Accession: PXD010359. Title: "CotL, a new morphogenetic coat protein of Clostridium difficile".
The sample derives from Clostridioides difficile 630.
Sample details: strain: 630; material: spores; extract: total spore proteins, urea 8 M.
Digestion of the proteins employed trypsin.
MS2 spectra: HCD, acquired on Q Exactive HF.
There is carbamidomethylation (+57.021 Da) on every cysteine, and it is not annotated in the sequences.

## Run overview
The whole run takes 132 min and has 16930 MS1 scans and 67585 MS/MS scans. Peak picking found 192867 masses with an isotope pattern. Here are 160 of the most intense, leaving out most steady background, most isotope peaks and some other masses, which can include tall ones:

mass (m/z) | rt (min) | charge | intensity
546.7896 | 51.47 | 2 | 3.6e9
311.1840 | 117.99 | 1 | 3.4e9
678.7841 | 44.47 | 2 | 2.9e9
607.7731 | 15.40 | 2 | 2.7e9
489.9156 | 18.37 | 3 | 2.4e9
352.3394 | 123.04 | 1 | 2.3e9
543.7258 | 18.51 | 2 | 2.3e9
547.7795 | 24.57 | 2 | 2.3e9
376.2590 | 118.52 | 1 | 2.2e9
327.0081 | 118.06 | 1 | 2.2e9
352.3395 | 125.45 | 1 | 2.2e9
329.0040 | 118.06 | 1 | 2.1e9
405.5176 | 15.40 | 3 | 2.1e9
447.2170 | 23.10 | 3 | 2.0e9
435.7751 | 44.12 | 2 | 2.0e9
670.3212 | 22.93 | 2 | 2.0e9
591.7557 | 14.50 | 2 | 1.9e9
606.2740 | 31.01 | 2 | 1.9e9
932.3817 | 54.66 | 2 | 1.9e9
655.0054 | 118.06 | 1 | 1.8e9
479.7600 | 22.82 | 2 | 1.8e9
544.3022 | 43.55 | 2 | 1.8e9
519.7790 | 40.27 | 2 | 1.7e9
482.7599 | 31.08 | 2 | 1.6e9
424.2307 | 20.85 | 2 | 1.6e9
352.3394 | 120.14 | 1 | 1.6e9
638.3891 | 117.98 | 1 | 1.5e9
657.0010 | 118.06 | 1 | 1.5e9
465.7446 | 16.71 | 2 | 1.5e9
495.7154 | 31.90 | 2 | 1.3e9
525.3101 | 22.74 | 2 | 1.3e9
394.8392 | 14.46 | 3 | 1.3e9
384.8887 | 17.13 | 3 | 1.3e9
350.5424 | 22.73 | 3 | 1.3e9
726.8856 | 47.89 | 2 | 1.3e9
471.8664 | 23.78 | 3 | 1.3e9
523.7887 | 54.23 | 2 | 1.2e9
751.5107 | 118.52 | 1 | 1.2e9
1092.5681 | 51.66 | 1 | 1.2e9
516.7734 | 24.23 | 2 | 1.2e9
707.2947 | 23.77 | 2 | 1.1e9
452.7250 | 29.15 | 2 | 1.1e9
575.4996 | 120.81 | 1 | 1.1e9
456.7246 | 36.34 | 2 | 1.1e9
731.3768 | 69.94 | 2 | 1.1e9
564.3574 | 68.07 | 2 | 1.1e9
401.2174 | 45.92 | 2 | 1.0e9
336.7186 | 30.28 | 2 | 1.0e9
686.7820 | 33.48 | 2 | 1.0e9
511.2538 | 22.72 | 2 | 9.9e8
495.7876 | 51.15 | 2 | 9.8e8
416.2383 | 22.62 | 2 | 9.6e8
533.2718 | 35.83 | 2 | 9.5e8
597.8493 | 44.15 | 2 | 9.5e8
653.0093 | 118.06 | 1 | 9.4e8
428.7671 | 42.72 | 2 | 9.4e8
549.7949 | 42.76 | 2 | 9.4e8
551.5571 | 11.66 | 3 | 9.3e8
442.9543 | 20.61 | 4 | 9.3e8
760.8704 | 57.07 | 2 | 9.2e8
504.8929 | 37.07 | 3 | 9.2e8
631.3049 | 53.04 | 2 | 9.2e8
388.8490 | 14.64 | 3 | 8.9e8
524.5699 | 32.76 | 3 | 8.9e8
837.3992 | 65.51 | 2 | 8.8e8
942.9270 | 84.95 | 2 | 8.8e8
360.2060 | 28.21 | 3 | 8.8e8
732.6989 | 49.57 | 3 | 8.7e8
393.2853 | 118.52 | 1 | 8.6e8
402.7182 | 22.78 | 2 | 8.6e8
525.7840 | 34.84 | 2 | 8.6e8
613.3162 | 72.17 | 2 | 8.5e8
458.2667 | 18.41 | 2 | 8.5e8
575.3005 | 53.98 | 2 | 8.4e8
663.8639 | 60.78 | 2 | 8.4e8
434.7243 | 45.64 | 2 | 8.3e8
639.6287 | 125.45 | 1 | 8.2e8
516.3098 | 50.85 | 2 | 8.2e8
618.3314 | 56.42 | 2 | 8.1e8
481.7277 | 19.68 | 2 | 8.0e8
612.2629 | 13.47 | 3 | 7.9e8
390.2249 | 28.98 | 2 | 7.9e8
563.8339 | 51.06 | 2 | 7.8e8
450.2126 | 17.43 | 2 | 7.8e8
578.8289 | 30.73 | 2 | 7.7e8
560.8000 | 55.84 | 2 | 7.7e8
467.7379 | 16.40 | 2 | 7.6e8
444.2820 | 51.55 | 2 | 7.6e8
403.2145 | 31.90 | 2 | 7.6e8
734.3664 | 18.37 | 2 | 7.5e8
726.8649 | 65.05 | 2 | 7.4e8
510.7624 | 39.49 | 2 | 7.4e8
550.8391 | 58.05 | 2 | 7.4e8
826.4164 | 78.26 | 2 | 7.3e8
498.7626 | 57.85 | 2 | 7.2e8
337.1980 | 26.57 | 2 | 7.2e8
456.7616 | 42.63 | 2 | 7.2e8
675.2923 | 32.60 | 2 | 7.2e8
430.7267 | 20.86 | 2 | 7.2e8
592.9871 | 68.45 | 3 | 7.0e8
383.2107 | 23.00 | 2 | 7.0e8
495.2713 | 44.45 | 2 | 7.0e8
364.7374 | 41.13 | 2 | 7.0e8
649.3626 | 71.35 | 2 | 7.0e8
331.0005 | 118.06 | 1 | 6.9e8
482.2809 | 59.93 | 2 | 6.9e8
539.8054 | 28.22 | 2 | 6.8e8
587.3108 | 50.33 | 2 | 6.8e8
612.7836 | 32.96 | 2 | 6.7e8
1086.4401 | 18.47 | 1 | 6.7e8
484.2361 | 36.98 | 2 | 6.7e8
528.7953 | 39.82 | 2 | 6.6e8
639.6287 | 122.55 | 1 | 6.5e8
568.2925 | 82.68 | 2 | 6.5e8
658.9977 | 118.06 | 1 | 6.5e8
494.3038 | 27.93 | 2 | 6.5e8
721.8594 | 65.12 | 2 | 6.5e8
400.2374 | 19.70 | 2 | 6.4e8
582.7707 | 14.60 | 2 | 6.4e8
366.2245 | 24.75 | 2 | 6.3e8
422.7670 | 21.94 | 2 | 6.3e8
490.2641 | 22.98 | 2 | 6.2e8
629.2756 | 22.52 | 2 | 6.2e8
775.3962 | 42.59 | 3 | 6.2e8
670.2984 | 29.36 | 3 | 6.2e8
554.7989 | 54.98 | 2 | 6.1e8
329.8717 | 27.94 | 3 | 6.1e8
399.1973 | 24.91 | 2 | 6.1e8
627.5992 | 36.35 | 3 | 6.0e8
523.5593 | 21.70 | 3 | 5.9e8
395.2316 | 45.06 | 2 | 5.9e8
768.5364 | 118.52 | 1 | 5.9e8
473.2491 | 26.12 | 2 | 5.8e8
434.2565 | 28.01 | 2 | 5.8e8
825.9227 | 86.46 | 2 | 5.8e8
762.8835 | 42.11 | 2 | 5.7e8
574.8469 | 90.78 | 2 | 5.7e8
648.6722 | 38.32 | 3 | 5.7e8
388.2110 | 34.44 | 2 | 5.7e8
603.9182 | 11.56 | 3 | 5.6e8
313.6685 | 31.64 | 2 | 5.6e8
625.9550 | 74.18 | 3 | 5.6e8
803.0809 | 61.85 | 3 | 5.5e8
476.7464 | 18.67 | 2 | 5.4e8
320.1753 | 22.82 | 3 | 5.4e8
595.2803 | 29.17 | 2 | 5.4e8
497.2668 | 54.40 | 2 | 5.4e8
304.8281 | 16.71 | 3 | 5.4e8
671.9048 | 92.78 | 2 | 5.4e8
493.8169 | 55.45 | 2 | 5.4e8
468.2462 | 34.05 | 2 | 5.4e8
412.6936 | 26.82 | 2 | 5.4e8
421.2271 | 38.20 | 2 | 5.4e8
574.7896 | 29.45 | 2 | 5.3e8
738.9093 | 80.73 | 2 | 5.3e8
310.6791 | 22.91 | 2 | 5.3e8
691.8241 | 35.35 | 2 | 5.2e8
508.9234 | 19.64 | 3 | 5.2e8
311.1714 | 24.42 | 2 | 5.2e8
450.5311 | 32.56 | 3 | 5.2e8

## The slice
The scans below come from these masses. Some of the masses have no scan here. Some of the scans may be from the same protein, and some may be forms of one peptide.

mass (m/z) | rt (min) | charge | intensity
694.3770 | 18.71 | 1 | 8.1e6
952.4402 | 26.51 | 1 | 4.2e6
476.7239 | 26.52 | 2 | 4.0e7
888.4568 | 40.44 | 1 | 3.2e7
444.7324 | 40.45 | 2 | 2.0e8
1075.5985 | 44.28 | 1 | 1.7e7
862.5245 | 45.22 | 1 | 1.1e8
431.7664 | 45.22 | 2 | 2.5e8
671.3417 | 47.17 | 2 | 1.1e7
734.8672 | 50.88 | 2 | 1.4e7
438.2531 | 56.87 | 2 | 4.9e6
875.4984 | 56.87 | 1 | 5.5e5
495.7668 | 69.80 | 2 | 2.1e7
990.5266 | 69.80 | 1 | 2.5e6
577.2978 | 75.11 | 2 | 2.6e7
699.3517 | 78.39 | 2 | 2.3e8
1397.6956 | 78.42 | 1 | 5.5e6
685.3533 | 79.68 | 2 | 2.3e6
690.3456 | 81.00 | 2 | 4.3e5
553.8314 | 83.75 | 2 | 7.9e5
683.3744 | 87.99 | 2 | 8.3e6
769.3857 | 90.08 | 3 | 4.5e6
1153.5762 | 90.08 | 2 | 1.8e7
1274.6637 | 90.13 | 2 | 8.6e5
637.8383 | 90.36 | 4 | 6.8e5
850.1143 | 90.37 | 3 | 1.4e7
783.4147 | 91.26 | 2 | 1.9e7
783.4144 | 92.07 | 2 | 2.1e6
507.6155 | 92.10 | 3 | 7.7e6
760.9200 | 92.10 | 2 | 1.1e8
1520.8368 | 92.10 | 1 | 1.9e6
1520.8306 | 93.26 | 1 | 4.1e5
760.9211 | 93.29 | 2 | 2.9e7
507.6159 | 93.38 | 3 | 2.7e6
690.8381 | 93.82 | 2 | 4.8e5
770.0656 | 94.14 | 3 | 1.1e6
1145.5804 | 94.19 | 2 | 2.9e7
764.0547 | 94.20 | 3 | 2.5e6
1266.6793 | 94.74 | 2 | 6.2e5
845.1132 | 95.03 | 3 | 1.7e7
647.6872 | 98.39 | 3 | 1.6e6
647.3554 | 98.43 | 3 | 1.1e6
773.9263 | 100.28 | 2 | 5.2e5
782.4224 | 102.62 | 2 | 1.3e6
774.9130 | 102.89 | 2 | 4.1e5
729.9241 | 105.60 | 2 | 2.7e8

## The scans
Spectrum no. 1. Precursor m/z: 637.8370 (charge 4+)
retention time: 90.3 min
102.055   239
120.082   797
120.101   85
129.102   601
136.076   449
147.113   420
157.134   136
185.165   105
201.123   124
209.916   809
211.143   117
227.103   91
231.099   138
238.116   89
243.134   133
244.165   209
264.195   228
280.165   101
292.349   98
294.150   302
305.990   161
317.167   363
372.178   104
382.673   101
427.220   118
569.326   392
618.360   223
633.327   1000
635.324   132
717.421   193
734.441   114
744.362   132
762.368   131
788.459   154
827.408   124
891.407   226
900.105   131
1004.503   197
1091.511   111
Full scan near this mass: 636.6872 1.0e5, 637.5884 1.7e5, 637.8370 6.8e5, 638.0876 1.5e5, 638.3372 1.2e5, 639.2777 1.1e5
Candidates:
#1 IKGYGVVAPSLEELSLEEPEIM[Oxidation]K as its M+1 isotope (0.90)
From: Stage IV sporulation protein A (spoIVA, Q182W3)
Peak annotations: 102.06 is imm E, 129.10 is y1-H2O, 136.08 is imm Y, 147.11 is y1, 201.12 is internal SL, 227.10 is internal EP, 243.13 is internal LE, 294.15 is y2, 317.17 is y5²⁺, 372.18 is internal LEE, 427.22 is internal PSLE, 569.33 is y5-CH4SO, 618.36 is b6, 633.33 is y5, 717.42 is b7, 744.36 is y6-H2O, 762.37 is y6, 788.46 is b8, 891.41 is y7, 1004.50 is y8, 1091.51 is y9

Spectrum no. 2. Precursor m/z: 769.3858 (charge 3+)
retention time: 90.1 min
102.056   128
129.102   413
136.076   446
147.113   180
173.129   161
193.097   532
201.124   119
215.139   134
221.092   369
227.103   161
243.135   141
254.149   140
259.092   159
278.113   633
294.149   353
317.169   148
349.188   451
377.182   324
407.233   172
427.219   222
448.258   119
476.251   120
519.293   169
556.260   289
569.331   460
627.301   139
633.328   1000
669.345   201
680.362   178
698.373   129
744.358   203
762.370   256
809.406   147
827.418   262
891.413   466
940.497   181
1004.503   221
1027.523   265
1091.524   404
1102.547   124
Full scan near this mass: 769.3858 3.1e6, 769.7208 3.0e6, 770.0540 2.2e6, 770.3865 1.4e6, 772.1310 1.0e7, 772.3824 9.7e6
Candidates:
#1 GYGVVAPSLEELSLEEPEIM[Oxidation]K (0.99)
From: Stage IV sporulation protein A (spoIVA, Q182W3)
Peak annotations: 102.06 is imm E, 129.10 is y1-H2O, 136.08 is imm Y, 147.11 is y1, 173.13 is internal SL-CO, 193.10 is a2, 201.12 is internal SL, 215.14 is internal LE-CO, 221.09 is b2, 227.10 is internal EP, 243.14 is internal LE, 259.09 is internal EE, 278.11 is b3, 294.15 is y2, 317.17 is y5²⁺, 349.19 is a4, 377.18 is b4, 407.23 is y3, 427.22 is internal PSLE, 448.26 is a5, 476.25 is b5, 556.26 is internal PSLEE, 569.33 is y5-CH4SO, 633.33 is y5, 669.35 is internal PSLEEL, 698.37 is y6-CH4SO, 744.36 is y6-H2O, 762.37 is y6, 827.42 is y7-CH4SO, 891.41 is y7, 940.50 is y8-CH4SO, 1004.50 is y8, 1091.52 is y9, 1102.55 is b11

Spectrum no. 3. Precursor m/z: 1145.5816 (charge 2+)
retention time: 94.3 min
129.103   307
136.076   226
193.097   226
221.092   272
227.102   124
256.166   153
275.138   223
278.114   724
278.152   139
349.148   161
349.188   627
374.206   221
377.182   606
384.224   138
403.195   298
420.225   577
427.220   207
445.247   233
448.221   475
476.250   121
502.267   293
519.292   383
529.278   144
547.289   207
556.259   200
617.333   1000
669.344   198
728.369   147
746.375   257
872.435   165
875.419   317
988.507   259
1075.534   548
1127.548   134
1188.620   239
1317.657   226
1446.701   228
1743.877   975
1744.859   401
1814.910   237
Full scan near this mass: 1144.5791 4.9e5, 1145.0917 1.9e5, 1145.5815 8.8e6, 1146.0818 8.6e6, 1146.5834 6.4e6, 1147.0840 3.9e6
Against scan 2, this peptide measures about 15.99 Da lighter. The peaks in common include scan 2's b2, b3, b4 and b5. Moved by the same mass: scan 2's y5 to 617.33, y6 to 746.38, y7 to 875.42, y8 to 988.51, y9 to 1075.53.
Candidates:
#1 GYGVVAPSLEELSLEEPEIMK (0.99)
From: Stage IV sporulation protein A (spoIVA, Q182W3)
Peak annotations: 129.10 is y1-H2O, 136.08 is imm Y, 193.10 is a2, 221.09 is b2, 227.10 is internal EP, 256.17 is internal GVV, 278.11 is b3, 278.15 is y2, 349.19 is a4, 377.18 is b4, 427.22 is internal PSLE, 476.25 is b5, 502.27 is y4-H2O, 519.29 is a6, 529.28 is b6-H2O, 547.29 is b6, 556.26 is internal PSLEE, 617.33 is y5, 669.34 is internal PSLEEL, 728.37 is y6-H2O, 746.38 is y6, 872.44 is y15²⁺, 875.42 is y7, 988.51 is y8, 1075.53 is y9, 1188.62 is y10, 1317.66 is y11, 1446.70 is y12, 1743.88 is y15, 1814.91 is y16

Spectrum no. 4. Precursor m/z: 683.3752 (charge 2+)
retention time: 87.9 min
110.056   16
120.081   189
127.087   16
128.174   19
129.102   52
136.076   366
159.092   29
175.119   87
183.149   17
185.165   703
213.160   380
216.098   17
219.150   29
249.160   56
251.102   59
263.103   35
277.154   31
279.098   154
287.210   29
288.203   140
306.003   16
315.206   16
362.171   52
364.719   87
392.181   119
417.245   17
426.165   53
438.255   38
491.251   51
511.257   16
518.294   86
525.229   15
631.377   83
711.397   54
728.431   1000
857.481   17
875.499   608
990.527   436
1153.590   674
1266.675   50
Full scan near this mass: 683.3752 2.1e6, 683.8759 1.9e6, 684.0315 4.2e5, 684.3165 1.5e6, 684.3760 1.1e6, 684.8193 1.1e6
Candidates:
#1 VLYDFPLTEIR (0.99)
From: Stage IV sporulation protein A (spoIVA, Q182W3)
Peak annotations: 120.08 is imm F, 136.08 is imm Y, 175.12 is y1, 185.17 is a2, 213.16 is b2, 249.16 is internal LY-CO, 251.10 is internal YD-CO, 263.10 is internal DF, 277.15 is internal LY, 279.10 is internal YD, 288.20 is y2, 364.72 is y6²⁺, 392.18 is internal LYD, 417.25 is y3, 426.17 is internal YDF, 438.26 is y7²⁺, 491.25 is b4, 518.29 is y4, 631.38 is y5, 711.40 is y6-NH3, 728.43 is y6, 857.48 is y7-H2O, 875.50 is y7, 990.53 is y8, 1153.59 is y9, 1266.68 is y10

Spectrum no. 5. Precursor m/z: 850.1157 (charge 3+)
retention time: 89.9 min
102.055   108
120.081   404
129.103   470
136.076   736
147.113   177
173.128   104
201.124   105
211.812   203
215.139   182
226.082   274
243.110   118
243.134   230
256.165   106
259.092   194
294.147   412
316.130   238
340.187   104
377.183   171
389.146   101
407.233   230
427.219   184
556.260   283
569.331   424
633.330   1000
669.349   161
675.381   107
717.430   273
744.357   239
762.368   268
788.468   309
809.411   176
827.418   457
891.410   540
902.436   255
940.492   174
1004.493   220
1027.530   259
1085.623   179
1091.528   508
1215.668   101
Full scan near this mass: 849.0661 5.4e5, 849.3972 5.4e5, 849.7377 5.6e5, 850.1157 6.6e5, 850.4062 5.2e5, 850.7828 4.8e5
Candidates:
#1 IKGYGVVAPSLEELSLEEPEIM[Oxidation]K as its M+1 isotope (0.99)
From: Stage IV sporulation protein A (spoIVA, Q182W3)
Peak annotations: 102.06 is imm E, 129.10 is y1-H2O, 136.08 is imm Y, 147.11 is y1, 173.13 is internal SL-CO, 201.12 is internal SL, 215.14 is internal LE-CO, 243.13 is internal LE, 256.17 is internal GVV, 259.09 is internal EE, 294.15 is y2, 340.19 is internal PEI, 377.18 is internal GYGV, 407.23 is y3, 427.22 is internal PSLE, 556.26 is internal PSLEE, 569.33 is y5-CH4SO, 633.33 is y5, 669.35 is internal PSLEEL, 717.43 is b7, 744.36 is y6-H2O, 762.37 is y6, 788.47 is b8, 827.42 is y7-CH4SO, 891.41 is y7, 940.49 is y8-CH4SO, 1004.49 is y8, 1027.53 is y9-CH4SO, 1085.62 is b11, 1091.53 is y9

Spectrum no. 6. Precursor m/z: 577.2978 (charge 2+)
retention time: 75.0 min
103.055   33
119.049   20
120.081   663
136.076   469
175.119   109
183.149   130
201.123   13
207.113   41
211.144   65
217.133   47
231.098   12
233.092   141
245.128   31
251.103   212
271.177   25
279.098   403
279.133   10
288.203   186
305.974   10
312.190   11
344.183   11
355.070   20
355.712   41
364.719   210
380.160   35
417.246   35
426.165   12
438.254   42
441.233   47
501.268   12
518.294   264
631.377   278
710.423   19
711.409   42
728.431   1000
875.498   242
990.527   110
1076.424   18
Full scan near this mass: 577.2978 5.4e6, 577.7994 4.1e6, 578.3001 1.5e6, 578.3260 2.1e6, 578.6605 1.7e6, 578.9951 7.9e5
Compared with scan 4, this peptide measures about 212.15 Da lighter. Shared peaks include that scan's y3, y4, y5, y6, y6²⁺, y7, y7²⁺ and y8. Shifted by that mass: that scan's b4 to 279.10 (b2 here).
Candidates:
#1 YDFPLTEIR (0.99)
From: Stage IV sporulation protein A (spoIVA, Q182W3)
Peak annotations: 120.08 is imm F, 136.08 is imm Y, 175.12 is y1, 183.15 is internal PL-CO, 211.14 is internal PL, 217.13 is internal FP-CO, 231.10 is internal TE, 245.13 is internal FP, 251.10 is a2, 271.18 is y2-NH3, 279.10 is b2, 288.20 is y2, 312.19 is internal PLT, 344.18 is internal LTE, 355.71 is y6-H2O²⁺, 364.72 is y6²⁺, 417.25 is y3, 426.17 is b3, 438.25 is y7²⁺, 441.23 is internal PLTE, 501.27 is y4-NH3, 518.29 is y4, 631.38 is y5, 710.42 is y6-H2O, 711.41 is y6-NH3, 728.43 is y6, 875.50 is y7, 990.53 is y8

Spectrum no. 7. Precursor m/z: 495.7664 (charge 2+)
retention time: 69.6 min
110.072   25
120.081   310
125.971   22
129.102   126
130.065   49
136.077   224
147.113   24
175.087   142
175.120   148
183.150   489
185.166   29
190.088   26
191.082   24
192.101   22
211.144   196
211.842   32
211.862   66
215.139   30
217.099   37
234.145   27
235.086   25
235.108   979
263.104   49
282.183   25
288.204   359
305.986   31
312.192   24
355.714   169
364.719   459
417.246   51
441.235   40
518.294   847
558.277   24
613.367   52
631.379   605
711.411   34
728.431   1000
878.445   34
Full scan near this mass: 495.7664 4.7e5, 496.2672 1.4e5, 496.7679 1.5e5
Compared with scan 6, this peptide measures about 163.06 Da lighter. Recurring here: scan 6's y1, y2, y3, y4, y5, y6 and y6²⁺. Moved by the same mass: scan 6's b3 to 263.10 (b2 here).
Candidates:
#1 DFPLTEIR (0.99)
From: Stage IV sporulation protein A (spoIVA, Q182W3)
Peak annotations: 120.08 is imm F, 175.12 is y1, 183.15 is internal PL-CO, 211.14 is internal PL, 215.14 is internal LT, 235.11 is a2, 263.10 is b2, 288.20 is y2, 312.19 is internal PLT, 355.71 is y6-H2O²⁺, 364.72 is y6²⁺, 417.25 is y3, 441.24 is internal PLTE, 518.29 is y4, 613.37 is y5-H2O, 631.38 is y5, 711.41 is y6-NH3, 728.43 is y6

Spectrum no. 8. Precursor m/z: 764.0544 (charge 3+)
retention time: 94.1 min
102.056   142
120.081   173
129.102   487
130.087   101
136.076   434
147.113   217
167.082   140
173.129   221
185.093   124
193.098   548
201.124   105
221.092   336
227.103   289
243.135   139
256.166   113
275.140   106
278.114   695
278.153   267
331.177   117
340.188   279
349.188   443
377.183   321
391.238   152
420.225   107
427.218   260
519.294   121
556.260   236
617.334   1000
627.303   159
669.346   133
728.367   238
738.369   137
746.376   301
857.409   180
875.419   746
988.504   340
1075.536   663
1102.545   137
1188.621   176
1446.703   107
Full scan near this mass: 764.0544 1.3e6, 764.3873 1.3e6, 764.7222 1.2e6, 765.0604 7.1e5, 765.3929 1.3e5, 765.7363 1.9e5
The same neutral mass as scan 3, at another charge and at about the same time. Shared peaks include scan 3's y2, y5, y6, y7, y8, y9, y10 and y12.
Candidates:
#1 GYGVVAPSLEELSLEEPEIMK (0.99)
From: Stage IV sporulation protein A (spoIVA, Q182W3)
Peak annotations: 102.06 is imm E, 129.10 is y1-H2O, 130.09 is y1-NH3, 136.08 is imm Y, 147.11 is y1, 167.08 is internal PS-H2O, 173.13 is internal SL-CO, 185.09 is internal PS, 193.10 is a2, 201.12 is internal SL, 221.09 is b2, 227.10 is internal EP, 243.14 is internal LE, 256.17 is internal GVV, 278.11 is b3, 278.15 is y2, 340.19 is internal PEI, 349.19 is a4, 377.18 is b4, 391.24 is y3, 427.22 is internal PSLE, 556.26 is internal PSLEE, 617.33 is y5, 669.35 is internal PSLEEL, 728.37 is y6-H2O, 746.38 is y6, 857.41 is y7-H2O, 875.42 is y7, 988.50 is y8, 1075.54 is y9, 1102.55 is b11, 1188.62 is y10, 1446.70 is y12

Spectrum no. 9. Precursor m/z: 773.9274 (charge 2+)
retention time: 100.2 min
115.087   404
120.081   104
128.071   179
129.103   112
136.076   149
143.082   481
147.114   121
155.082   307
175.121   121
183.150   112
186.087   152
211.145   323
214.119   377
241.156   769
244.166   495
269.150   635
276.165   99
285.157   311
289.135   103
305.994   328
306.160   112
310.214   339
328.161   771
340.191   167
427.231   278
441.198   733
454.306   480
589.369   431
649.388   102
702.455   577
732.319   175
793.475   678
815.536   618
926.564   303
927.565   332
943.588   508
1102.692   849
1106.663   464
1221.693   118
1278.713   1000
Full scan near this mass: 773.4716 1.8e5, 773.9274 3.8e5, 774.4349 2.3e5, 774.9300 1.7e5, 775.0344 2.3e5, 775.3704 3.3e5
Candidates:
#1 [Delta:H(2)C(2)]-IEGDYQLLSLITR (0.85)
From: Stage IV sporulation protein A (spoIVA, Q182W3)
Peak annotations: 136.08 is imm Y, 175.12 is y1, 241.16 is a2, 269.15 is b2, 276.17 is y2, 441.20 is b4, 589.37 is y5, 702.46 is y6, 732.32 is b6, 815.54 is y7, 926.56 is y8-NH3, 927.57 is y8-NH3 M+1, 943.59 is y8, 1106.66 is y9, 1221.69 is y10, 1278.71 is y11

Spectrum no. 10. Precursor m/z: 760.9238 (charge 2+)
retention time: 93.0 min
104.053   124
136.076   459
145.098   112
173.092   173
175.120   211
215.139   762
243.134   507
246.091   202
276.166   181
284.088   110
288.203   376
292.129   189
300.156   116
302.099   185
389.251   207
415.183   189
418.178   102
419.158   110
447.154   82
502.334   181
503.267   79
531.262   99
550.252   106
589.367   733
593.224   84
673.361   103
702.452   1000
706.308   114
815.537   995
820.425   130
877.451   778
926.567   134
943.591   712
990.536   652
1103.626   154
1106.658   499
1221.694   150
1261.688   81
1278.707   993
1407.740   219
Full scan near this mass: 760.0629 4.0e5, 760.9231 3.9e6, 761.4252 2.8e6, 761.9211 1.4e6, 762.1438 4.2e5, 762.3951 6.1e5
Compared with scan 9, this peptide measures about 26.01 Da lighter. Recurring here: that scan's y2, y5, y6, y7, y8, y9, y10 and y11. Moved by the same mass: scan 9's b4 to 415.18, b6 to 706.31.
Candidates:
#1 IEGDYQLLSLITR (0.90)
From: Stage IV sporulation protein A (spoIVA, Q182W3)
Peak annotations: 136.08 is imm Y, 175.12 is y1, 215.14 is a2, 243.13 is b2, 276.17 is y2, 284.09 is internal EGD-H2O, 292.13 is internal YQ, 300.16 is b3, 302.10 is internal EGD, 389.25 is y3, 415.18 is b4, 502.33 is y4, 589.37 is y5, 702.45 is y6, 706.31 is b6, 815.54 is y7, 926.57 is y8-NH3, 943.59 is y8, 1106.66 is y9, 1221.69 is y10, 1261.69 is y11-NH3, 1278.71 is y11, 1407.74 is y12

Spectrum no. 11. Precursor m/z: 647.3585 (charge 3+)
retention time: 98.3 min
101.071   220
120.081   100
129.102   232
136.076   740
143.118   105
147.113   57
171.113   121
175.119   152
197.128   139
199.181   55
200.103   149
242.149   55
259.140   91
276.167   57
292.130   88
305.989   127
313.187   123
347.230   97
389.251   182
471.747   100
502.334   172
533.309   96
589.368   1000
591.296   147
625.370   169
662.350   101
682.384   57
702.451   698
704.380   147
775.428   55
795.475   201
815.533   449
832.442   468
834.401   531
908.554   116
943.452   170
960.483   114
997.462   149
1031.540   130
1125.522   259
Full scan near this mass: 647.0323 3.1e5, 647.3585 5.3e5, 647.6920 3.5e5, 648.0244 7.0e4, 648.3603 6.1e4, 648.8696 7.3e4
Relative to scan 10, this peptide measures about 419.22 Da heavier. Shared peaks include that scan's y1, y2, y3, y4, y5, y6 and y7. Moved by the same mass: that scan's b2 to 662.35 (b6 here), b4 to 834.40 (b8 here), b6 to 1125.52 (b10 here).
Candidates:
#1 SGFKIEGDYQLLSLITR (0.90)
From: Stage IV sporulation protein A (spoIVA, Q182W3)
Peak annotations: 101.07 is imm Q, 120.08 is imm F, 136.08 is imm Y, 175.12 is y1, 242.15 is internal QL, 259.14 is y2-NH3, 276.17 is y2, 292.13 is b3, 389.25 is y3, 502.33 is y4, 533.31 is b5, 589.37 is y5, 662.35 is b6, 702.45 is y6, 704.38 is y12²⁺, 815.53 is y7, 834.40 is b8, 997.46 is b9, 1125.52 is b10
Further peaks fit a co-eluting peptide: IGIAAQALGLAQGALDETVK (3+, m/z 647.03): 147.11 is y1, 171.11 is b2, 347.23 is y3, 591.30 is y5, 625.37 is b7, 795.48 is b9, 832.44 is y8, 908.55 is b10, 1031.54 is y10

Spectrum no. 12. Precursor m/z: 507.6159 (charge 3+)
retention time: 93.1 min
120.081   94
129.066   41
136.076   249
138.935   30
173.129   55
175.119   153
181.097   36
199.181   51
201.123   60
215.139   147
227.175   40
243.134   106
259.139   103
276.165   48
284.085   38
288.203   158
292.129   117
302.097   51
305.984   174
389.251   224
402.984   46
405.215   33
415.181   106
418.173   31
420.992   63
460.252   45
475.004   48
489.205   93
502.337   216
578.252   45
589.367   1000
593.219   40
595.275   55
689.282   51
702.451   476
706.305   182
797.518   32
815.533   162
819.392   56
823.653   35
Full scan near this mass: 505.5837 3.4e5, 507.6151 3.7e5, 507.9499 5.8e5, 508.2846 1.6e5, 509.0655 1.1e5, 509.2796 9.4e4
Same neutral mass as scan 10, at another charge and at about the same time. Shared peaks include scan 10's b6, y1, y2, y3, y4, y5, y6 and y7.
Candidates:
#1 IEGDYQLLSLITR (0.99)
From: Stage IV sporulation protein A (spoIVA, Q182W3)
Peak annotations: 136.08 is imm Y, 173.13 is internal LS-CO, 175.12 is y1, 199.18 is internal LL-CO, 201.12 is internal LS, 215.14 is a2, 227.18 is internal LL, 243.13 is b2, 259.14 is y2-NH3, 276.17 is y2, 292.13 is internal YQ, 302.10 is internal EGD, 389.25 is y3, 405.22 is internal YQL, 415.18 is b4, 502.34 is y4, 578.25 is b5, 589.37 is y5, 689.28 is b6-NH3, 702.45 is y6, 706.31 is b6, 797.52 is y7-H2O, 815.53 is y7, 819.39 is b7

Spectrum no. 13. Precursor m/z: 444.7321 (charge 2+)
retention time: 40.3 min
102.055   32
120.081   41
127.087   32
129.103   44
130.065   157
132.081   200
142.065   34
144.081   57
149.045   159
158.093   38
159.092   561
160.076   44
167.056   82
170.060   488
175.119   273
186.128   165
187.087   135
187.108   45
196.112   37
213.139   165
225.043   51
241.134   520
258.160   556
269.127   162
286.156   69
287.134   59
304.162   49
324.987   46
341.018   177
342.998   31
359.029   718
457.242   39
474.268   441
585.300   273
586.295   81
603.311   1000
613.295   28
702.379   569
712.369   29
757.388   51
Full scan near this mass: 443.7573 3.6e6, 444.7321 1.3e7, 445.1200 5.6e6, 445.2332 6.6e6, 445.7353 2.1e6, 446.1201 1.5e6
Candidates:
#1 WVEGLER (0.99)
From: Stage IV sporulation protein A (spoIVA, Q182W3)
Peak annotations: 102.06 is imm E, 158.09 is y1-NH3, 159.09 is imm W, 175.12 is y1, 258.16 is a2, 286.16 is b2, 287.13 is y2-NH3, 304.16 is y2, 457.24 is y4-NH3, 474.27 is y4, 585.30 is b5, 603.31 is y5, 702.38 is y6

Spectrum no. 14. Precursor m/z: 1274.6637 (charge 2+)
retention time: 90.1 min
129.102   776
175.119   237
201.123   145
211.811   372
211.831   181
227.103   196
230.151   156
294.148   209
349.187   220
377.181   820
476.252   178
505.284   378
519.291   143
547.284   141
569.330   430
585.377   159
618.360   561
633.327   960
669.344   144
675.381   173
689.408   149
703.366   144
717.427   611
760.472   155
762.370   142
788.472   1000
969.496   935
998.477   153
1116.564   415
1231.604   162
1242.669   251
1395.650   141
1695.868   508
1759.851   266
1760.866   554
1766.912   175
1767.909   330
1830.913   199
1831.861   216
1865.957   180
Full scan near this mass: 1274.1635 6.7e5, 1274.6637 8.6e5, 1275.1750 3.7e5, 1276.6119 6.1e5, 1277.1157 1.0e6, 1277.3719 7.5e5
Candidates:
#1 IKGYGVVAPSLEELSLEEPEIM[Oxidation]K as its M+1 isotope (0.90)
From: Stage IV sporulation protein A (spoIVA, Q182W3)
Peak annotations: 129.10 is y1-H2O, 230.15 is y2-CH4SO, 294.15 is y2, 349.19 is internal KGY, 377.18 is internal GYGV, 519.29 is b5, 569.33 is y5-CH4SO, 618.36 is b6, 633.33 is y5, 669.34 is internal PSLEEL, 717.43 is b7, 760.47 is a8, 762.37 is y6, 788.47 is b8, 1116.56 is y20-NH3²⁺, 1695.87 is y15-CH4SO, 1759.85 is y15, 1760.87 is y15 M+1, 1766.91 is y16-CH4SO, 1767.91 is y16-CH4SO M+1, 1830.91 is y16

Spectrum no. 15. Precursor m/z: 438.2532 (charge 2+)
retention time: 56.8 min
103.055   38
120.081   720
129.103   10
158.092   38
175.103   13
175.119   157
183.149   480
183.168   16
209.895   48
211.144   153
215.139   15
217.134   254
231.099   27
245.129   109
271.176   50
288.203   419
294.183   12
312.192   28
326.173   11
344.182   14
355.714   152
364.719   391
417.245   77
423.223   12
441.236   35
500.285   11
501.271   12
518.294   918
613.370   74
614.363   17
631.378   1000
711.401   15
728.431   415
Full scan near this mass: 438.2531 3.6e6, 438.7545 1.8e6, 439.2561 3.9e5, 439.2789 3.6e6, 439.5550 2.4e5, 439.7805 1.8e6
Compared with scan 7, the neutral mass is about 115.03 Da lighter. Shared peaks include scan 7's y1, y2, y3, y4, y5, y6 and y6²⁺.
Candidates:
#1 FPLTEIR (0.99)
From: Stage IV sporulation protein A (spoIVA, Q182W3)
Peak annotations: 120.08 is imm F, 158.09 is y1-NH3, 175.12 is y1, 183.15 is internal PL-CO, 211.14 is internal PL, 215.14 is internal LT, 217.13 is a2, 231.10 is internal TE, 245.13 is b2, 271.18 is y2-NH3, 288.20 is y2, 294.18 is internal PLT-H2O, 312.19 is internal PLT, 326.17 is internal LTE-H2O, 344.18 is internal LTE, 355.71 is y6-H2O²⁺, 364.72 is y6²⁺, 417.25 is y3, 441.24 is internal PLTE, 500.29 is y4-H2O, 501.27 is y4-NH3, 518.29 is y4, 613.37 is y5-H2O, 631.38 is y5, 711.40 is y6-NH3, 728.43 is y6

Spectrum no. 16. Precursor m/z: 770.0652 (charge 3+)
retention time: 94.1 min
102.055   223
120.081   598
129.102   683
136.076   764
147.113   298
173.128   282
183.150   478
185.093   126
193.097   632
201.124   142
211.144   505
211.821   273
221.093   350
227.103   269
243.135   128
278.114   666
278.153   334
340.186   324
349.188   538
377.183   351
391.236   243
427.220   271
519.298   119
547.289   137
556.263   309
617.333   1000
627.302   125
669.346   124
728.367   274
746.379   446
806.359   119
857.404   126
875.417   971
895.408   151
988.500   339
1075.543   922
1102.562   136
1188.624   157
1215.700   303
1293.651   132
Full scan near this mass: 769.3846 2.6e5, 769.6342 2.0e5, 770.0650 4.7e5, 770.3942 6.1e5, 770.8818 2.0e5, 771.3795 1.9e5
Candidates:
#1 GYGVVAP[Oxidation]SLEELSLEEPEIMK as its M+2 isotope (0.60)
From: Stage IV sporulation protein A (spoIVA, Q182W3), if the peptide is right
Peak annotations: 102.06 is imm E, 129.10 is y1-H2O, 136.08 is imm Y, 147.11 is y1, 173.13 is internal SL-CO, 185.09 is internal AP[Oxidation], 193.10 is a2, 201.12 is internal SL, 221.09 is b2, 227.10 is internal EP, 243.14 is internal LE, 278.11 is b3, 278.15 is y2, 340.19 is internal PEI, 349.19 is a4, 377.18 is b4, 391.24 is y3, 547.29 is b6, 617.33 is y5, 728.37 is y6-H2O, 746.38 is y6, 857.40 is y7-H2O, 875.42 is y7, 988.50 is y8, 1075.54 is y9, 1188.62 is y10

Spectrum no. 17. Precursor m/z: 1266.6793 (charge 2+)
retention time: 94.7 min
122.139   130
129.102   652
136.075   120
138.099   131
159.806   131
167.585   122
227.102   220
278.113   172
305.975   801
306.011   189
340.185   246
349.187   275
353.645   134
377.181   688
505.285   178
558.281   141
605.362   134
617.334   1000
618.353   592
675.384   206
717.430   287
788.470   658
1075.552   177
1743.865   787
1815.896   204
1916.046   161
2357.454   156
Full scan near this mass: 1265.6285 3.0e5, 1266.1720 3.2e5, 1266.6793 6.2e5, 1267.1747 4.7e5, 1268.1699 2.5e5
Candidates:
#1 IKGYGVVAPSLEELSLEEPEIMK as its M+1 isotope (0.60)
From: Stage IV sporulation protein A (spoIVA, Q182W3), if the peptide is right
Peak annotations: 129.10 is y1-H2O, 136.08 is imm Y, 227.10 is internal EP, 278.11 is internal GYG, 340.19 is internal PEI, 349.19 is internal KGY, 377.18 is internal GYGV, 617.33 is y5, 618.35 is b6, 717.43 is b7, 788.47 is b8, 1075.55 is y9, 1743.87 is y15

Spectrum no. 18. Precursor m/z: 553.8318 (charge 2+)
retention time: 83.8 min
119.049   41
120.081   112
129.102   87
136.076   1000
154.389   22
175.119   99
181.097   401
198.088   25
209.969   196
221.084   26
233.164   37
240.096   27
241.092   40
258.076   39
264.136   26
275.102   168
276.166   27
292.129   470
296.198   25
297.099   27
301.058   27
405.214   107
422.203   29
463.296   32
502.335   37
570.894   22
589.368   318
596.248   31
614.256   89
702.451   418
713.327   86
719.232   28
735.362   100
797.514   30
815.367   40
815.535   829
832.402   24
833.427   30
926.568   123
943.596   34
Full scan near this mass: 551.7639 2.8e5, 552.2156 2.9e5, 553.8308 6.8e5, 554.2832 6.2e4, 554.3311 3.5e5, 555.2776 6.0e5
Against scan 12, this peptide measures about 414.18 Da lighter. The peaks in common include that scan's y1, y2, y4, y5, y6 and y7. Shifted by that mass: that scan's b6 to 292.13 (b2 here), b7 to 405.21 (b3 here).
Candidates:
#1 YQLLSLITR (0.99)
From: Stage IV sporulation protein A (spoIVA, Q182W3)
Peak annotations: 136.08 is imm Y, 175.12 is y1, 264.14 is a2, 275.10 is b2-NH3, 276.17 is y2, 292.13 is b2, 405.21 is b3, 463.30 is y8-H2O²⁺, 502.34 is y4, 589.37 is y5, 702.45 is y6, 815.54 is y7, 926.57 is y8-NH3, 943.60 is y8

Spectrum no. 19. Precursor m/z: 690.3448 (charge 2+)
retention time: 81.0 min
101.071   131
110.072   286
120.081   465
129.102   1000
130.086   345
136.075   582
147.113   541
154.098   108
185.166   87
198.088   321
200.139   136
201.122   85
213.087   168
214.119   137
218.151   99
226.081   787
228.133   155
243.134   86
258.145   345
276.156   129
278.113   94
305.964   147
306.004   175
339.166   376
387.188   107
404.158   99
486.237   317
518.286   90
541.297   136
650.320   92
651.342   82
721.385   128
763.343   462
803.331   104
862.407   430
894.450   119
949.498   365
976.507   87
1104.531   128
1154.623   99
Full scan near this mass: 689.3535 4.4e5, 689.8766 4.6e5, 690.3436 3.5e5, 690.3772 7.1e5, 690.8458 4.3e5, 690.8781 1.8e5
Candidates:
#1 QD[Dehydrated]LFYNVLEEK (0.85)
From: Stage IV sporulation protein A (spoIVA, Q182W3)
Peak annotations: 101.07 is a1, 120.08 is imm F, 129.10 is y1-H2O, 130.09 is y1-NH3, 136.08 is imm Y, 147.11 is y1, 198.09 is a2, 214.12 is internal NV, 226.08 is b2, 243.13 is internal LE, 258.15 is y2-H2O, 276.16 is y2, 278.11 is internal YN, 339.17 is b3, 387.19 is y3-H2O, 486.24 is b4, 518.29 is y4, 763.34 is b6, 862.41 is b7, 894.45 is y7, 1104.53 is b9, 1154.62 is y9

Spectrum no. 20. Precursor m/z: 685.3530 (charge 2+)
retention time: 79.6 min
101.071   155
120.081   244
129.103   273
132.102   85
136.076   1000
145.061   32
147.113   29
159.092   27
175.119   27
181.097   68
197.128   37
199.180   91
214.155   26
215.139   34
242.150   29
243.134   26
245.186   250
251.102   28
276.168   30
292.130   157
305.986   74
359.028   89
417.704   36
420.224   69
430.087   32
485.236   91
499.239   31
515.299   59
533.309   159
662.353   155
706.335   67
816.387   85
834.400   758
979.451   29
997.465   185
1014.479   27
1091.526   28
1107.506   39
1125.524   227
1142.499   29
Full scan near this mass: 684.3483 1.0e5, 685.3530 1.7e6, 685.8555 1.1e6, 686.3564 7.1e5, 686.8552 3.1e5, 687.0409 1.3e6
Compared with scan 11, this peptide measures about 570.36 Da lighter. Recurring here: that scan's b3, b5, b6, b8, b9 and b10.
Candidates:
#1 SGFKIEGDYQLL (0.99)
From: Stage IV sporulation protein A (spoIVA, Q182W3)
Peak annotations: 101.07 is imm Q, 120.08 is imm F, 132.10 is y1, 136.08 is imm Y, 145.06 is b2, 214.16 is internal QL-CO, 215.14 is internal IE-CO, 242.15 is internal QL, 243.13 is internal IE, 245.19 is y2, 292.13 is b3, 417.70 is b8²⁺, 420.22 is b4, 499.24 is b9²⁺, 515.30 is b5-H2O, 533.31 is b5, 662.35 is b6, 816.39 is b8-H2O, 834.40 is b8, 979.45 is b9-H2O, 997.47 is b9, 1107.51 is b10-H2O, 1125.52 is b10

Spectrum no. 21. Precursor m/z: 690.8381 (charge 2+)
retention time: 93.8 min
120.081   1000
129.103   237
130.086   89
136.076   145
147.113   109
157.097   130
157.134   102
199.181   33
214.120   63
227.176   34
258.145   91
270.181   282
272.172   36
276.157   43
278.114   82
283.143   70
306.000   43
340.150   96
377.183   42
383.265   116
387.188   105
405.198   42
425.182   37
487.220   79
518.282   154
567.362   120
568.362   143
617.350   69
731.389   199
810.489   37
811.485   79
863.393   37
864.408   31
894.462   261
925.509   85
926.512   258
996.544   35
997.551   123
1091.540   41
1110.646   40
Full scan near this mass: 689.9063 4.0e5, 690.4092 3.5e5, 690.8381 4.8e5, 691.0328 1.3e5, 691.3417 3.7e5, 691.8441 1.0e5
Compared with scan 19, this peptide measures about 0.99 Da heavier. Recurring here: scan 19's y1, y2, y4 and y7. Moved by the same mass: scan 19's b3 to 340.15, b4 to 487.22, b7 to 863.39.
Candidates:
#1 [Gln->pyro-Glu]-QDLFYNVLEEK (0.99)
From: Stage IV sporulation protein A (spoIVA, Q182W3)
Peak annotations: 120.08 is imm F, 129.10 is y1-H2O, 130.09 is y1-NH3, 136.08 is imm Y, 147.11 is y1, 214.12 is internal NV, 258.15 is y2-H2O, 276.16 is y2, 278.11 is internal YN, 340.15 is b3, 377.18 is internal YNV, 387.19 is y3-H2O, 405.20 is y3, 425.18 is internal FYN, 487.22 is b4, 518.28 is y4, 617.35 is y5, 731.39 is y6, 863.39 is b7, 894.46 is y7

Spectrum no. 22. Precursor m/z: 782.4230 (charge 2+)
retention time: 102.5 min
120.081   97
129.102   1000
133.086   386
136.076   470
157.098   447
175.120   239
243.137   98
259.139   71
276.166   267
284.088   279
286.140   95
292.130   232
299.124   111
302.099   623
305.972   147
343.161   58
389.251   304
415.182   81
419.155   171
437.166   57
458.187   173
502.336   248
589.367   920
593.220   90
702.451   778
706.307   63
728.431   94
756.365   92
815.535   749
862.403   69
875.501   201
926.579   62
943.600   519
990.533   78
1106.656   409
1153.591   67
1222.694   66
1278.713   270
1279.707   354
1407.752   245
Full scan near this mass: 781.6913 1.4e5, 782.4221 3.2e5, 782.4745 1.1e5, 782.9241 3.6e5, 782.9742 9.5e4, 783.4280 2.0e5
Relative to scan 10, the neutral mass is about 43.00 Da heavier. Shared peaks include scan 10's y4, y5, y6, y7, y8, y9, y11 and y12. Moved by the same mass: scan 10's b2 to 286.14, b3 to 343.16, b4 to 458.19.
Candidates:
#1 [Carbamyl]-IEGDYQLLSLITR (0.90)
From: Stage IV sporulation protein A (spoIVA, Q182W3)
Peak annotations: 129.10 is a1, 136.08 is imm Y, 157.10 is b1, 175.12 is y1, 259.14 is y2-NH3, 276.17 is y2, 284.09 is internal EGD-H2O, 286.14 is b2, 292.13 is internal YQ, 302.10 is internal EGD, 343.16 is b3, 389.25 is y3, 458.19 is b4, 502.34 is y4, 589.37 is y5, 702.45 is y6, 815.54 is y7, 862.40 is b7, 926.58 is y8-NH3, 943.60 is y8, 1106.66 is y9, 1278.71 is y11, 1279.71 is y11 M+1, 1407.75 is y12

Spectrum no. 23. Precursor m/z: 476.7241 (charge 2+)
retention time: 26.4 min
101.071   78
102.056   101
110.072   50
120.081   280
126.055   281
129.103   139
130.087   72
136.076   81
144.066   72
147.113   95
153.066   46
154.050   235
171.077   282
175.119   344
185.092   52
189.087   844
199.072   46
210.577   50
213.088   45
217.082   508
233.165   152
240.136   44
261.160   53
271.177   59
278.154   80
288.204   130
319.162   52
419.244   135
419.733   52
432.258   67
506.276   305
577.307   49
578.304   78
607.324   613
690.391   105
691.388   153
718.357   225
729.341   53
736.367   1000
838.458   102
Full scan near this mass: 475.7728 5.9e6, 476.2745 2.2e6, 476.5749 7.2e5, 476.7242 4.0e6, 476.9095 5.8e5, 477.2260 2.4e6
Candidates:
#1 SEETSMLR (0.99)
From: Stage IV sporulation protein A (spoIVA, Q182W3)
Peak annotations: 102.06 is imm E, 175.12 is y1, 189.09 is a2, 199.07 is b2-H2O, 217.08 is b2, 271.18 is y2-NH3, 288.20 is y2, 419.24 is y3, 506.28 is y4, 607.32 is y5, 718.36 is y6-H2O, 736.37 is y6

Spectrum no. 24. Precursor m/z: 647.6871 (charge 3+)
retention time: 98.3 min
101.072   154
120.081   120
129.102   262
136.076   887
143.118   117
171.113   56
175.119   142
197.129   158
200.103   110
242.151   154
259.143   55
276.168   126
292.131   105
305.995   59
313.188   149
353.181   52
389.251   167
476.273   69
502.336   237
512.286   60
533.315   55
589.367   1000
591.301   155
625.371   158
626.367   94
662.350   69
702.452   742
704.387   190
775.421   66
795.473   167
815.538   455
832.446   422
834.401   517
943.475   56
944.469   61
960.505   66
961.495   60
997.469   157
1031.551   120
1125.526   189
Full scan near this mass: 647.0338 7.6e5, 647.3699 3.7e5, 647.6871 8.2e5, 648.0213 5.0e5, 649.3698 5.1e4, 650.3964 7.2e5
Candidates:
#1 SGFKIEGDYQLLSLITR as its M+1 isotope (0.99)
From: Stage IV sporulation protein A (spoIVA, Q182W3)
Peak annotations: 101.07 is imm Q, 120.08 is imm F, 136.08 is imm Y, 175.12 is y1, 242.15 is internal QL, 259.14 is y2-NH3, 276.17 is y2, 292.13 is b3, 389.25 is y3, 502.34 is y4, 533.32 is b5, 589.37 is y5, 662.35 is b6, 702.45 is y6, 704.39 is y12²⁺, 815.54 is y7, 834.40 is b8, 997.47 is b9, 1125.53 is b10

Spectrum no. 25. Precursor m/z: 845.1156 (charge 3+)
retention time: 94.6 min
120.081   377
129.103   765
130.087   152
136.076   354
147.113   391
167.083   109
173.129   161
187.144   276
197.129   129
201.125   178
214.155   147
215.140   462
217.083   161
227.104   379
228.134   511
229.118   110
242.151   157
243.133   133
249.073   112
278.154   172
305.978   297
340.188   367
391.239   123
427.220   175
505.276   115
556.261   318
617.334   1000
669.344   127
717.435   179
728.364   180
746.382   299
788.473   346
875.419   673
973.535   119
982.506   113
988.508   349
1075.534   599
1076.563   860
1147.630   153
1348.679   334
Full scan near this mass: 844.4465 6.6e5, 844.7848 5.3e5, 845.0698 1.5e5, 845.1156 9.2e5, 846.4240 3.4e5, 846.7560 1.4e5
Candidates:
#1 IKGYGVVAPSLEELSLEEPEIMK as its M+2 isotope (0.90)
From: Stage IV sporulation protein A (spoIVA, Q182W3)
Peak annotations: 129.10 is y1-H2O, 130.09 is y1-NH3, 136.08 is imm Y, 147.11 is y1, 173.13 is internal SL-CO, 201.13 is internal SL, 215.14 is internal LE-CO, 227.10 is internal EP, 243.13 is internal LE, 278.15 is y2, 340.19 is internal PEI, 391.24 is y3, 427.22 is internal PSLE, 556.26 is internal PSLEE, 617.33 is y5, 669.34 is internal PSLEEL, 717.44 is b7, 728.36 is y6-H2O, 746.38 is y6, 788.47 is b8, 875.42 is y7, 988.51 is y8, 1075.53 is y9

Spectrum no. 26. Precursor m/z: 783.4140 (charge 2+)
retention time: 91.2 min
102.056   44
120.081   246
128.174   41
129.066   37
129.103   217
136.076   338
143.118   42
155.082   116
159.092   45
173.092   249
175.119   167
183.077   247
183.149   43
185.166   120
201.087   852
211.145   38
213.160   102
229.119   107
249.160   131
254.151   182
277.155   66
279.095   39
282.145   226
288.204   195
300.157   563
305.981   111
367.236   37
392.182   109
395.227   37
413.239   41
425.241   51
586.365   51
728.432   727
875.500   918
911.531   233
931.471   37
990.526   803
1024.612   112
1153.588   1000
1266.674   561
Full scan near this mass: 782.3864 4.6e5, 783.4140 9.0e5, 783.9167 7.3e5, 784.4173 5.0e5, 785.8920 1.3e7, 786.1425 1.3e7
Compared with scan 4, this peptide measures about 200.08 Da heavier. Recurring here: that scan's y1, y2, y6, y7, y8, y9 and y10. Shifted by that mass: that scan's b2 to 413.24 (b4 here).
Candidates:
#1 EAVLYDFPLTEIR (0.99)
From: Stage IV sporulation protein A (spoIVA, Q182W3)
Peak annotations: 102.06 is a1, 120.08 is imm F, 136.08 is imm Y, 173.09 is a2, 175.12 is y1, 183.08 is b2-H2O, 183.15 is internal PL-CO, 185.17 is internal VL-CO, 201.09 is b2, 211.15 is internal PL, 213.16 is internal VL, 249.16 is internal LY-CO, 277.16 is internal LY, 279.10 is internal YD, 282.15 is b3-H2O, 288.20 is y2, 300.16 is b3, 392.18 is internal LYD, 395.23 is b4-H2O, 413.24 is b4, 728.43 is y6, 875.50 is y7, 990.53 is y8, 1153.59 is y9, 1266.67 is y10

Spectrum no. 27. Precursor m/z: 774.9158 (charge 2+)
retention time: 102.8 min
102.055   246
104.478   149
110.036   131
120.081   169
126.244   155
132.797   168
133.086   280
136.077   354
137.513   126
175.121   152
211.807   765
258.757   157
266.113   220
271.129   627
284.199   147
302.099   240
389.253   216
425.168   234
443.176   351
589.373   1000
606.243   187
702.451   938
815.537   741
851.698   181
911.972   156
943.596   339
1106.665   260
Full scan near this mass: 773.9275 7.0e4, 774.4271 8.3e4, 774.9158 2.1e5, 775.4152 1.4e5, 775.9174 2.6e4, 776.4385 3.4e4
Against scan 10, this peptide measures about 27.98 Da heavier. The peaks in common include that scan's y1, y3, y5, y6, y7, y8 and y9. Moved by the same mass: scan 10's b4 to 443.18.
Candidates:
#1 [Formyl]-IEGDYQLLSLITR (0.90)
From: Stage IV sporulation protein A (spoIVA, Q182W3)
Peak annotations: 102.06 is imm E, 136.08 is imm Y, 175.12 is y1, 271.13 is b2, 302.10 is internal EGD, 389.25 is y3, 425.17 is b4-H2O, 443.18 is b4, 589.37 is y5, 606.24 is b5, 702.45 is y6, 815.54 is y7, 943.60 is y8, 1106.67 is y9

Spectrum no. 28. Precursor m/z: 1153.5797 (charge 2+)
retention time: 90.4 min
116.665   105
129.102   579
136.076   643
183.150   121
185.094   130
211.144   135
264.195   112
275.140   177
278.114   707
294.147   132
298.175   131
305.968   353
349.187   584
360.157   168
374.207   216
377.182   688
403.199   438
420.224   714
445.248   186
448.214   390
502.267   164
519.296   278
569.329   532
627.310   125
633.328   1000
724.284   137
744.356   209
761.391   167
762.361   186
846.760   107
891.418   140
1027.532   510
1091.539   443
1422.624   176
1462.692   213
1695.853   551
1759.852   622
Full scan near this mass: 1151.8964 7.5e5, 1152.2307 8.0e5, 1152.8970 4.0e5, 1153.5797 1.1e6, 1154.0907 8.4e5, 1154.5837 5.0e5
Same neutral mass as scan 2, in a different charge state and at about the same time. Recurring here: that scan's b3, b4, y2, y5, y6, y7 and y9.
Candidates:
#1 GYGVVAPSLEELSLEEPEIM[Oxidation]K (0.90)
From: Stage IV sporulation protein A (spoIVA, Q182W3)
Peak annotations: 129.10 is y1-H2O, 136.08 is imm Y, 185.09 is internal PS, 278.11 is b3, 294.15 is y2, 298.18 is internal PSL, 349.19 is a4, 377.18 is b4, 569.33 is y5-CH4SO, 633.33 is y5, 744.36 is y6-H2O, 762.36 is y6, 891.42 is y7, 1027.53 is y9-CH4SO, 1091.54 is y9, 1462.69 is y12, 1759.85 is y15

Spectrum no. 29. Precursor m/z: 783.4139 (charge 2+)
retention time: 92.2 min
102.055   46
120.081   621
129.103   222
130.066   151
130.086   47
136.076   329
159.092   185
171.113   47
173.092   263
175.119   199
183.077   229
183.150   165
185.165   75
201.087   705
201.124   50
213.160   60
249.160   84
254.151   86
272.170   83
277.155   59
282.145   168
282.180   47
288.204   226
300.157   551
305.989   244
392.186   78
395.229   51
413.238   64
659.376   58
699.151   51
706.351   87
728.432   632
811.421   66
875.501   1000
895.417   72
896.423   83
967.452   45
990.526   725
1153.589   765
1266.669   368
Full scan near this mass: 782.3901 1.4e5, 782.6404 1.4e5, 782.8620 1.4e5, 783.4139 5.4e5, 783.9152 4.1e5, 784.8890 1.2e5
The same precursor as scan 26. The peaks in common include that scan's b4, y1, y2, y6, y7, y8, y9 and y10.
Candidates:
#1 EAVLYDFPLTEIR (0.99)
From: Stage IV sporulation protein A (spoIVA, Q182W3)
Peak annotations: 102.06 is a1, 120.08 is imm F, 136.08 is imm Y, 171.11 is internal AV, 173.09 is a2, 175.12 is y1, 183.08 is b2-H2O, 185.17 is internal VL-CO, 201.09 is b2, 213.16 is internal VL, 249.16 is internal LY-CO, 277.16 is internal LY, 282.15 is b3-H2O, 288.20 is y2, 300.16 is b3, 395.23 is b4-H2O, 413.24 is b4, 728.43 is y6, 875.50 is y7, 990.53 is y8, 1153.59 is y9, 1266.67 is y10

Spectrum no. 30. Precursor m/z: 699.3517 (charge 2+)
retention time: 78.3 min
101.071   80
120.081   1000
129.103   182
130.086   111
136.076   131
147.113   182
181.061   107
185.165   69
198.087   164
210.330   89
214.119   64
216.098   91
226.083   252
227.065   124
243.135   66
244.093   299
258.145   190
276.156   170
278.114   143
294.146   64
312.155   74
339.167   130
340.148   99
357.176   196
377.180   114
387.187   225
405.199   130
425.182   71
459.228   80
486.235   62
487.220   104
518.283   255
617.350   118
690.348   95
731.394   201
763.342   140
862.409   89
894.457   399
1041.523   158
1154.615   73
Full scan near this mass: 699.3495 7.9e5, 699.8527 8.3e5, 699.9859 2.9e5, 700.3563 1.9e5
Compared with scan 21, the neutral mass is about 17.03 Da heavier. Recurring here: scan 21's y1, y2, y3, y4, y5, y6 and y7. Moved by the same mass: that scan's b3 to 357.18.
Candidates:
#1 QDLFYNVLEEK (0.99)
From: Stage IV sporulation protein A (spoIVA, Q182W3)
Peak annotations: 101.07 is a1, 120.08 is imm F, 129.10 is y1-H2O, 130.09 is y1-NH3, 136.08 is imm Y, 147.11 is y1, 214.12 is internal NV, 216.10 is a2, 226.08 is b2-H2O, 227.07 is b2-NH3, 243.14 is internal LE, 244.09 is b2, 258.15 is y2-H2O, 276.16 is y2, 278.11 is internal YN, 339.17 is b3-H2O, 340.15 is b3-NH3, 357.18 is b3, 377.18 is internal YNV, 387.19 is y3-H2O, 405.20 is y3, 425.18 is internal FYN, 486.24 is b4-H2O, 487.22 is b4-NH3, 518.28 is y4, 617.35 is y5, 690.35 is precursor-H2O²⁺, 731.39 is y6, 763.34 is b6-H2O, 862.41 is b7-H2O, 894.46 is y7, 1041.52 is y8, 1154.62 is y9

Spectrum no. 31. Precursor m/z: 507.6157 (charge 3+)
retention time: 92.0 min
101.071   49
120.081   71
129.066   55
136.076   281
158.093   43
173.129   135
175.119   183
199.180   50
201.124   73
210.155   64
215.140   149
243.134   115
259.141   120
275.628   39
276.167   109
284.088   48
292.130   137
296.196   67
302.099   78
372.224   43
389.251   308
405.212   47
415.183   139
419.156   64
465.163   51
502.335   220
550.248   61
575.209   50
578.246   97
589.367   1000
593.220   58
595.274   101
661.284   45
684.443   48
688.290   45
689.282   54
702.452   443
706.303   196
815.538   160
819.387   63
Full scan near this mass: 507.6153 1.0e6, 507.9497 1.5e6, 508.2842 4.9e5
The same precursor as scan 12. Shared peaks include scan 12's b7, y1, y2, y3, y4, y5, y6 and y7.
Candidates:
#1 IEGDYQLLSLITR (0.99)
From: Stage IV sporulation protein A (spoIVA, Q182W3)
Peak annotations: 101.07 is imm Q, 136.08 is imm Y, 158.09 is y1-NH3, 173.13 is internal LS-CO, 175.12 is y1, 201.12 is internal LS, 215.14 is a2, 243.13 is b2, 259.14 is y2-NH3, 276.17 is y2, 284.09 is internal EGD-H2O, 292.13 is internal YQ, 302.10 is internal EGD, 372.22 is y3-NH3, 389.25 is y3, 405.21 is internal YQL, 415.18 is b4, 465.16 is internal EGDY, 502.34 is y4, 550.25 is a5, 578.25 is b5, 589.37 is y5, 684.44 is y6-H2O, 688.29 is b6-H2O, 689.28 is b6-NH3, 702.45 is y6, 706.30 is b6, 815.54 is y7, 819.39 is b7

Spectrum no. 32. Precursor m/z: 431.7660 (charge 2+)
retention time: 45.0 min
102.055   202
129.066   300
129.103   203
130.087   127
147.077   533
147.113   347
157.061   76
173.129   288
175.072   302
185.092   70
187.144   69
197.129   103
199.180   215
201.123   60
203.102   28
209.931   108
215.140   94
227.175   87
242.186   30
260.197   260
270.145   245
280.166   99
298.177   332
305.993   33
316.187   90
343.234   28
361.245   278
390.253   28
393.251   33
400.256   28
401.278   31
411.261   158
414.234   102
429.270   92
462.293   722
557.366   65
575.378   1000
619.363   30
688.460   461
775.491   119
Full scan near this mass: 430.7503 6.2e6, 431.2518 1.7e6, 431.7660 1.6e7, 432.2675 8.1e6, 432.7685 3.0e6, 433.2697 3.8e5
Candidates:
#1 SSIITTLK (0.99)
From: Stage IV sporulation protein A (spoIVA, Q182W3)
Peak annotations: 129.10 is y1-H2O, 130.09 is y1-NH3, 147.08 is a2, 147.11 is y1, 157.06 is b2-H2O, 173.13 is internal SI-CO, 175.07 is b2, 185.09 is internal TT-H2O, 187.14 is internal IT-CO, 197.13 is internal IT-H2O, 199.18 is internal II-CO, 201.12 is internal SI, 203.10 is internal TT, 215.14 is internal IT, 227.18 is internal II, 242.19 is y2-H2O, 260.20 is y2, 270.15 is b3-H2O, 298.18 is internal ITT-H2O, 316.19 is internal ITT, 343.23 is y3-H2O, 361.25 is y3, 429.27 is internal IITT, 462.29 is y4, 557.37 is y5-H2O, 575.38 is y5, 688.46 is y6, 775.49 is y7

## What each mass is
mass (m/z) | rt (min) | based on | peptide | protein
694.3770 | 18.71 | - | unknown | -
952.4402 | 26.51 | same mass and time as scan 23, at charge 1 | SEETSMLR | spoIVA
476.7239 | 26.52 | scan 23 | SEETSMLR | spoIVA
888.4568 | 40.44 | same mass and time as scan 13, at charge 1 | WVEGLER | spoIVA
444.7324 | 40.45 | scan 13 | WVEGLER | spoIVA
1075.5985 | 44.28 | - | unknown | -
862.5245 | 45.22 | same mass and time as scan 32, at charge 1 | SSIITTLK | spoIVA
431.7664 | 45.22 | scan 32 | SSIITTLK | spoIVA
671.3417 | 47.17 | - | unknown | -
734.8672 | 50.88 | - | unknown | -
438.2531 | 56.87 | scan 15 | FPLTEIR | spoIVA
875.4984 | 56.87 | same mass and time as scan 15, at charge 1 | FPLTEIR | spoIVA
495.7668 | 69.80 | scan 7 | DFPLTEIR | spoIVA
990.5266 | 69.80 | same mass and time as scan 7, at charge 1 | DFPLTEIR | spoIVA
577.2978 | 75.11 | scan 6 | YDFPLTEIR | spoIVA
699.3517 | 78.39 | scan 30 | QDLFYNVLEEK | spoIVA
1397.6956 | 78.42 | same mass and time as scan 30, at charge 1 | QDLFYNVLEEK | spoIVA
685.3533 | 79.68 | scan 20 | SGFKIEGDYQLL | spoIVA
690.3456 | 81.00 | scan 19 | QD[Dehydrated]LFYNVLEEK | spoIVA
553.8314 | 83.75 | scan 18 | YQLLSLITR | spoIVA
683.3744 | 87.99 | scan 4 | VLYDFPLTEIR | spoIVA
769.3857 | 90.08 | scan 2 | GYGVVAPSLEELSLEEPEIM[Oxidation]K | spoIVA
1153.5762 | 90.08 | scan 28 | GYGVVAPSLEELSLEEPEIM[Oxidation]K | spoIVA
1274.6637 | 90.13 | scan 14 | IKGYGVVAPSLEELSLEEPEIM[Oxidation]K as its M+1 isotope | spoIVA
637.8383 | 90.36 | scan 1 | IKGYGVVAPSLEELSLEEPEIM[Oxidation]K as its M+1 isotope | spoIVA
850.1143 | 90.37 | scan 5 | IKGYGVVAPSLEELSLEEPEIM[Oxidation]K as its M+1 isotope | spoIVA
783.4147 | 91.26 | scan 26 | EAVLYDFPLTEIR | spoIVA
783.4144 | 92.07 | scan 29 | EAVLYDFPLTEIR | spoIVA
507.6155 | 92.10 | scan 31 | IEGDYQLLSLITR | spoIVA
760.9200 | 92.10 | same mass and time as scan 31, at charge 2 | IEGDYQLLSLITR | spoIVA
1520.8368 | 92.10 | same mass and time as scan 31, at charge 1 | IEGDYQLLSLITR | spoIVA
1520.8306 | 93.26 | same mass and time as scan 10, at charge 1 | IEGDYQLLSLITR | spoIVA
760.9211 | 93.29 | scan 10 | IEGDYQLLSLITR | spoIVA
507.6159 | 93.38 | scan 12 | IEGDYQLLSLITR | spoIVA
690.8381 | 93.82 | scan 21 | [Gln->pyro-Glu]-QDLFYNVLEEK | spoIVA
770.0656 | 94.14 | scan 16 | GYGVVAP[Oxidation]SLEELSLEEPEIMK as its M+2 isotope (uncertain) | spoIVA, if the peptide is right
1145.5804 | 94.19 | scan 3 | GYGVVAPSLEELSLEEPEIMK | spoIVA
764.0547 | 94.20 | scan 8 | GYGVVAPSLEELSLEEPEIMK | spoIVA
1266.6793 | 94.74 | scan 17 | IKGYGVVAPSLEELSLEEPEIMK as its M+1 isotope (uncertain) | spoIVA, if the peptide is right
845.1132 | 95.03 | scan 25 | IKGYGVVAPSLEELSLEEPEIMK as its M+2 isotope | spoIVA
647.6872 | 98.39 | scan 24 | SGFKIEGDYQLLSLITR as its M+1 isotope | spoIVA
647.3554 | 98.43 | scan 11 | SGFKIEGDYQLLSLITR | spoIVA
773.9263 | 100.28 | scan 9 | [Delta:H(2)C(2)]-IEGDYQLLSLITR | spoIVA
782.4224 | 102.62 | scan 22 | [Carbamyl]-IEGDYQLLSLITR | spoIVA
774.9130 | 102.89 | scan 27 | [Formyl]-IEGDYQLLSLITR | spoIVA
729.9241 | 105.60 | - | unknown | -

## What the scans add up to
- Scans 1, 2, 3, 4, 5, 6, 7, 8, 9, 10, 11, 12, 13, 14, 15, 18, 19, 20, 21, 22, 23, 24, 25, 26, 27, 28, 29, 30, 31 and 32: 15 peptides of Stage IV sporulation protein A (spoIVA, Q182W3). These scans cover residues 193-200, 229-241, 247-253, 259-266, 314-341 and 361-383 of its 491 residues. Scans 16 and 17 may belong here too.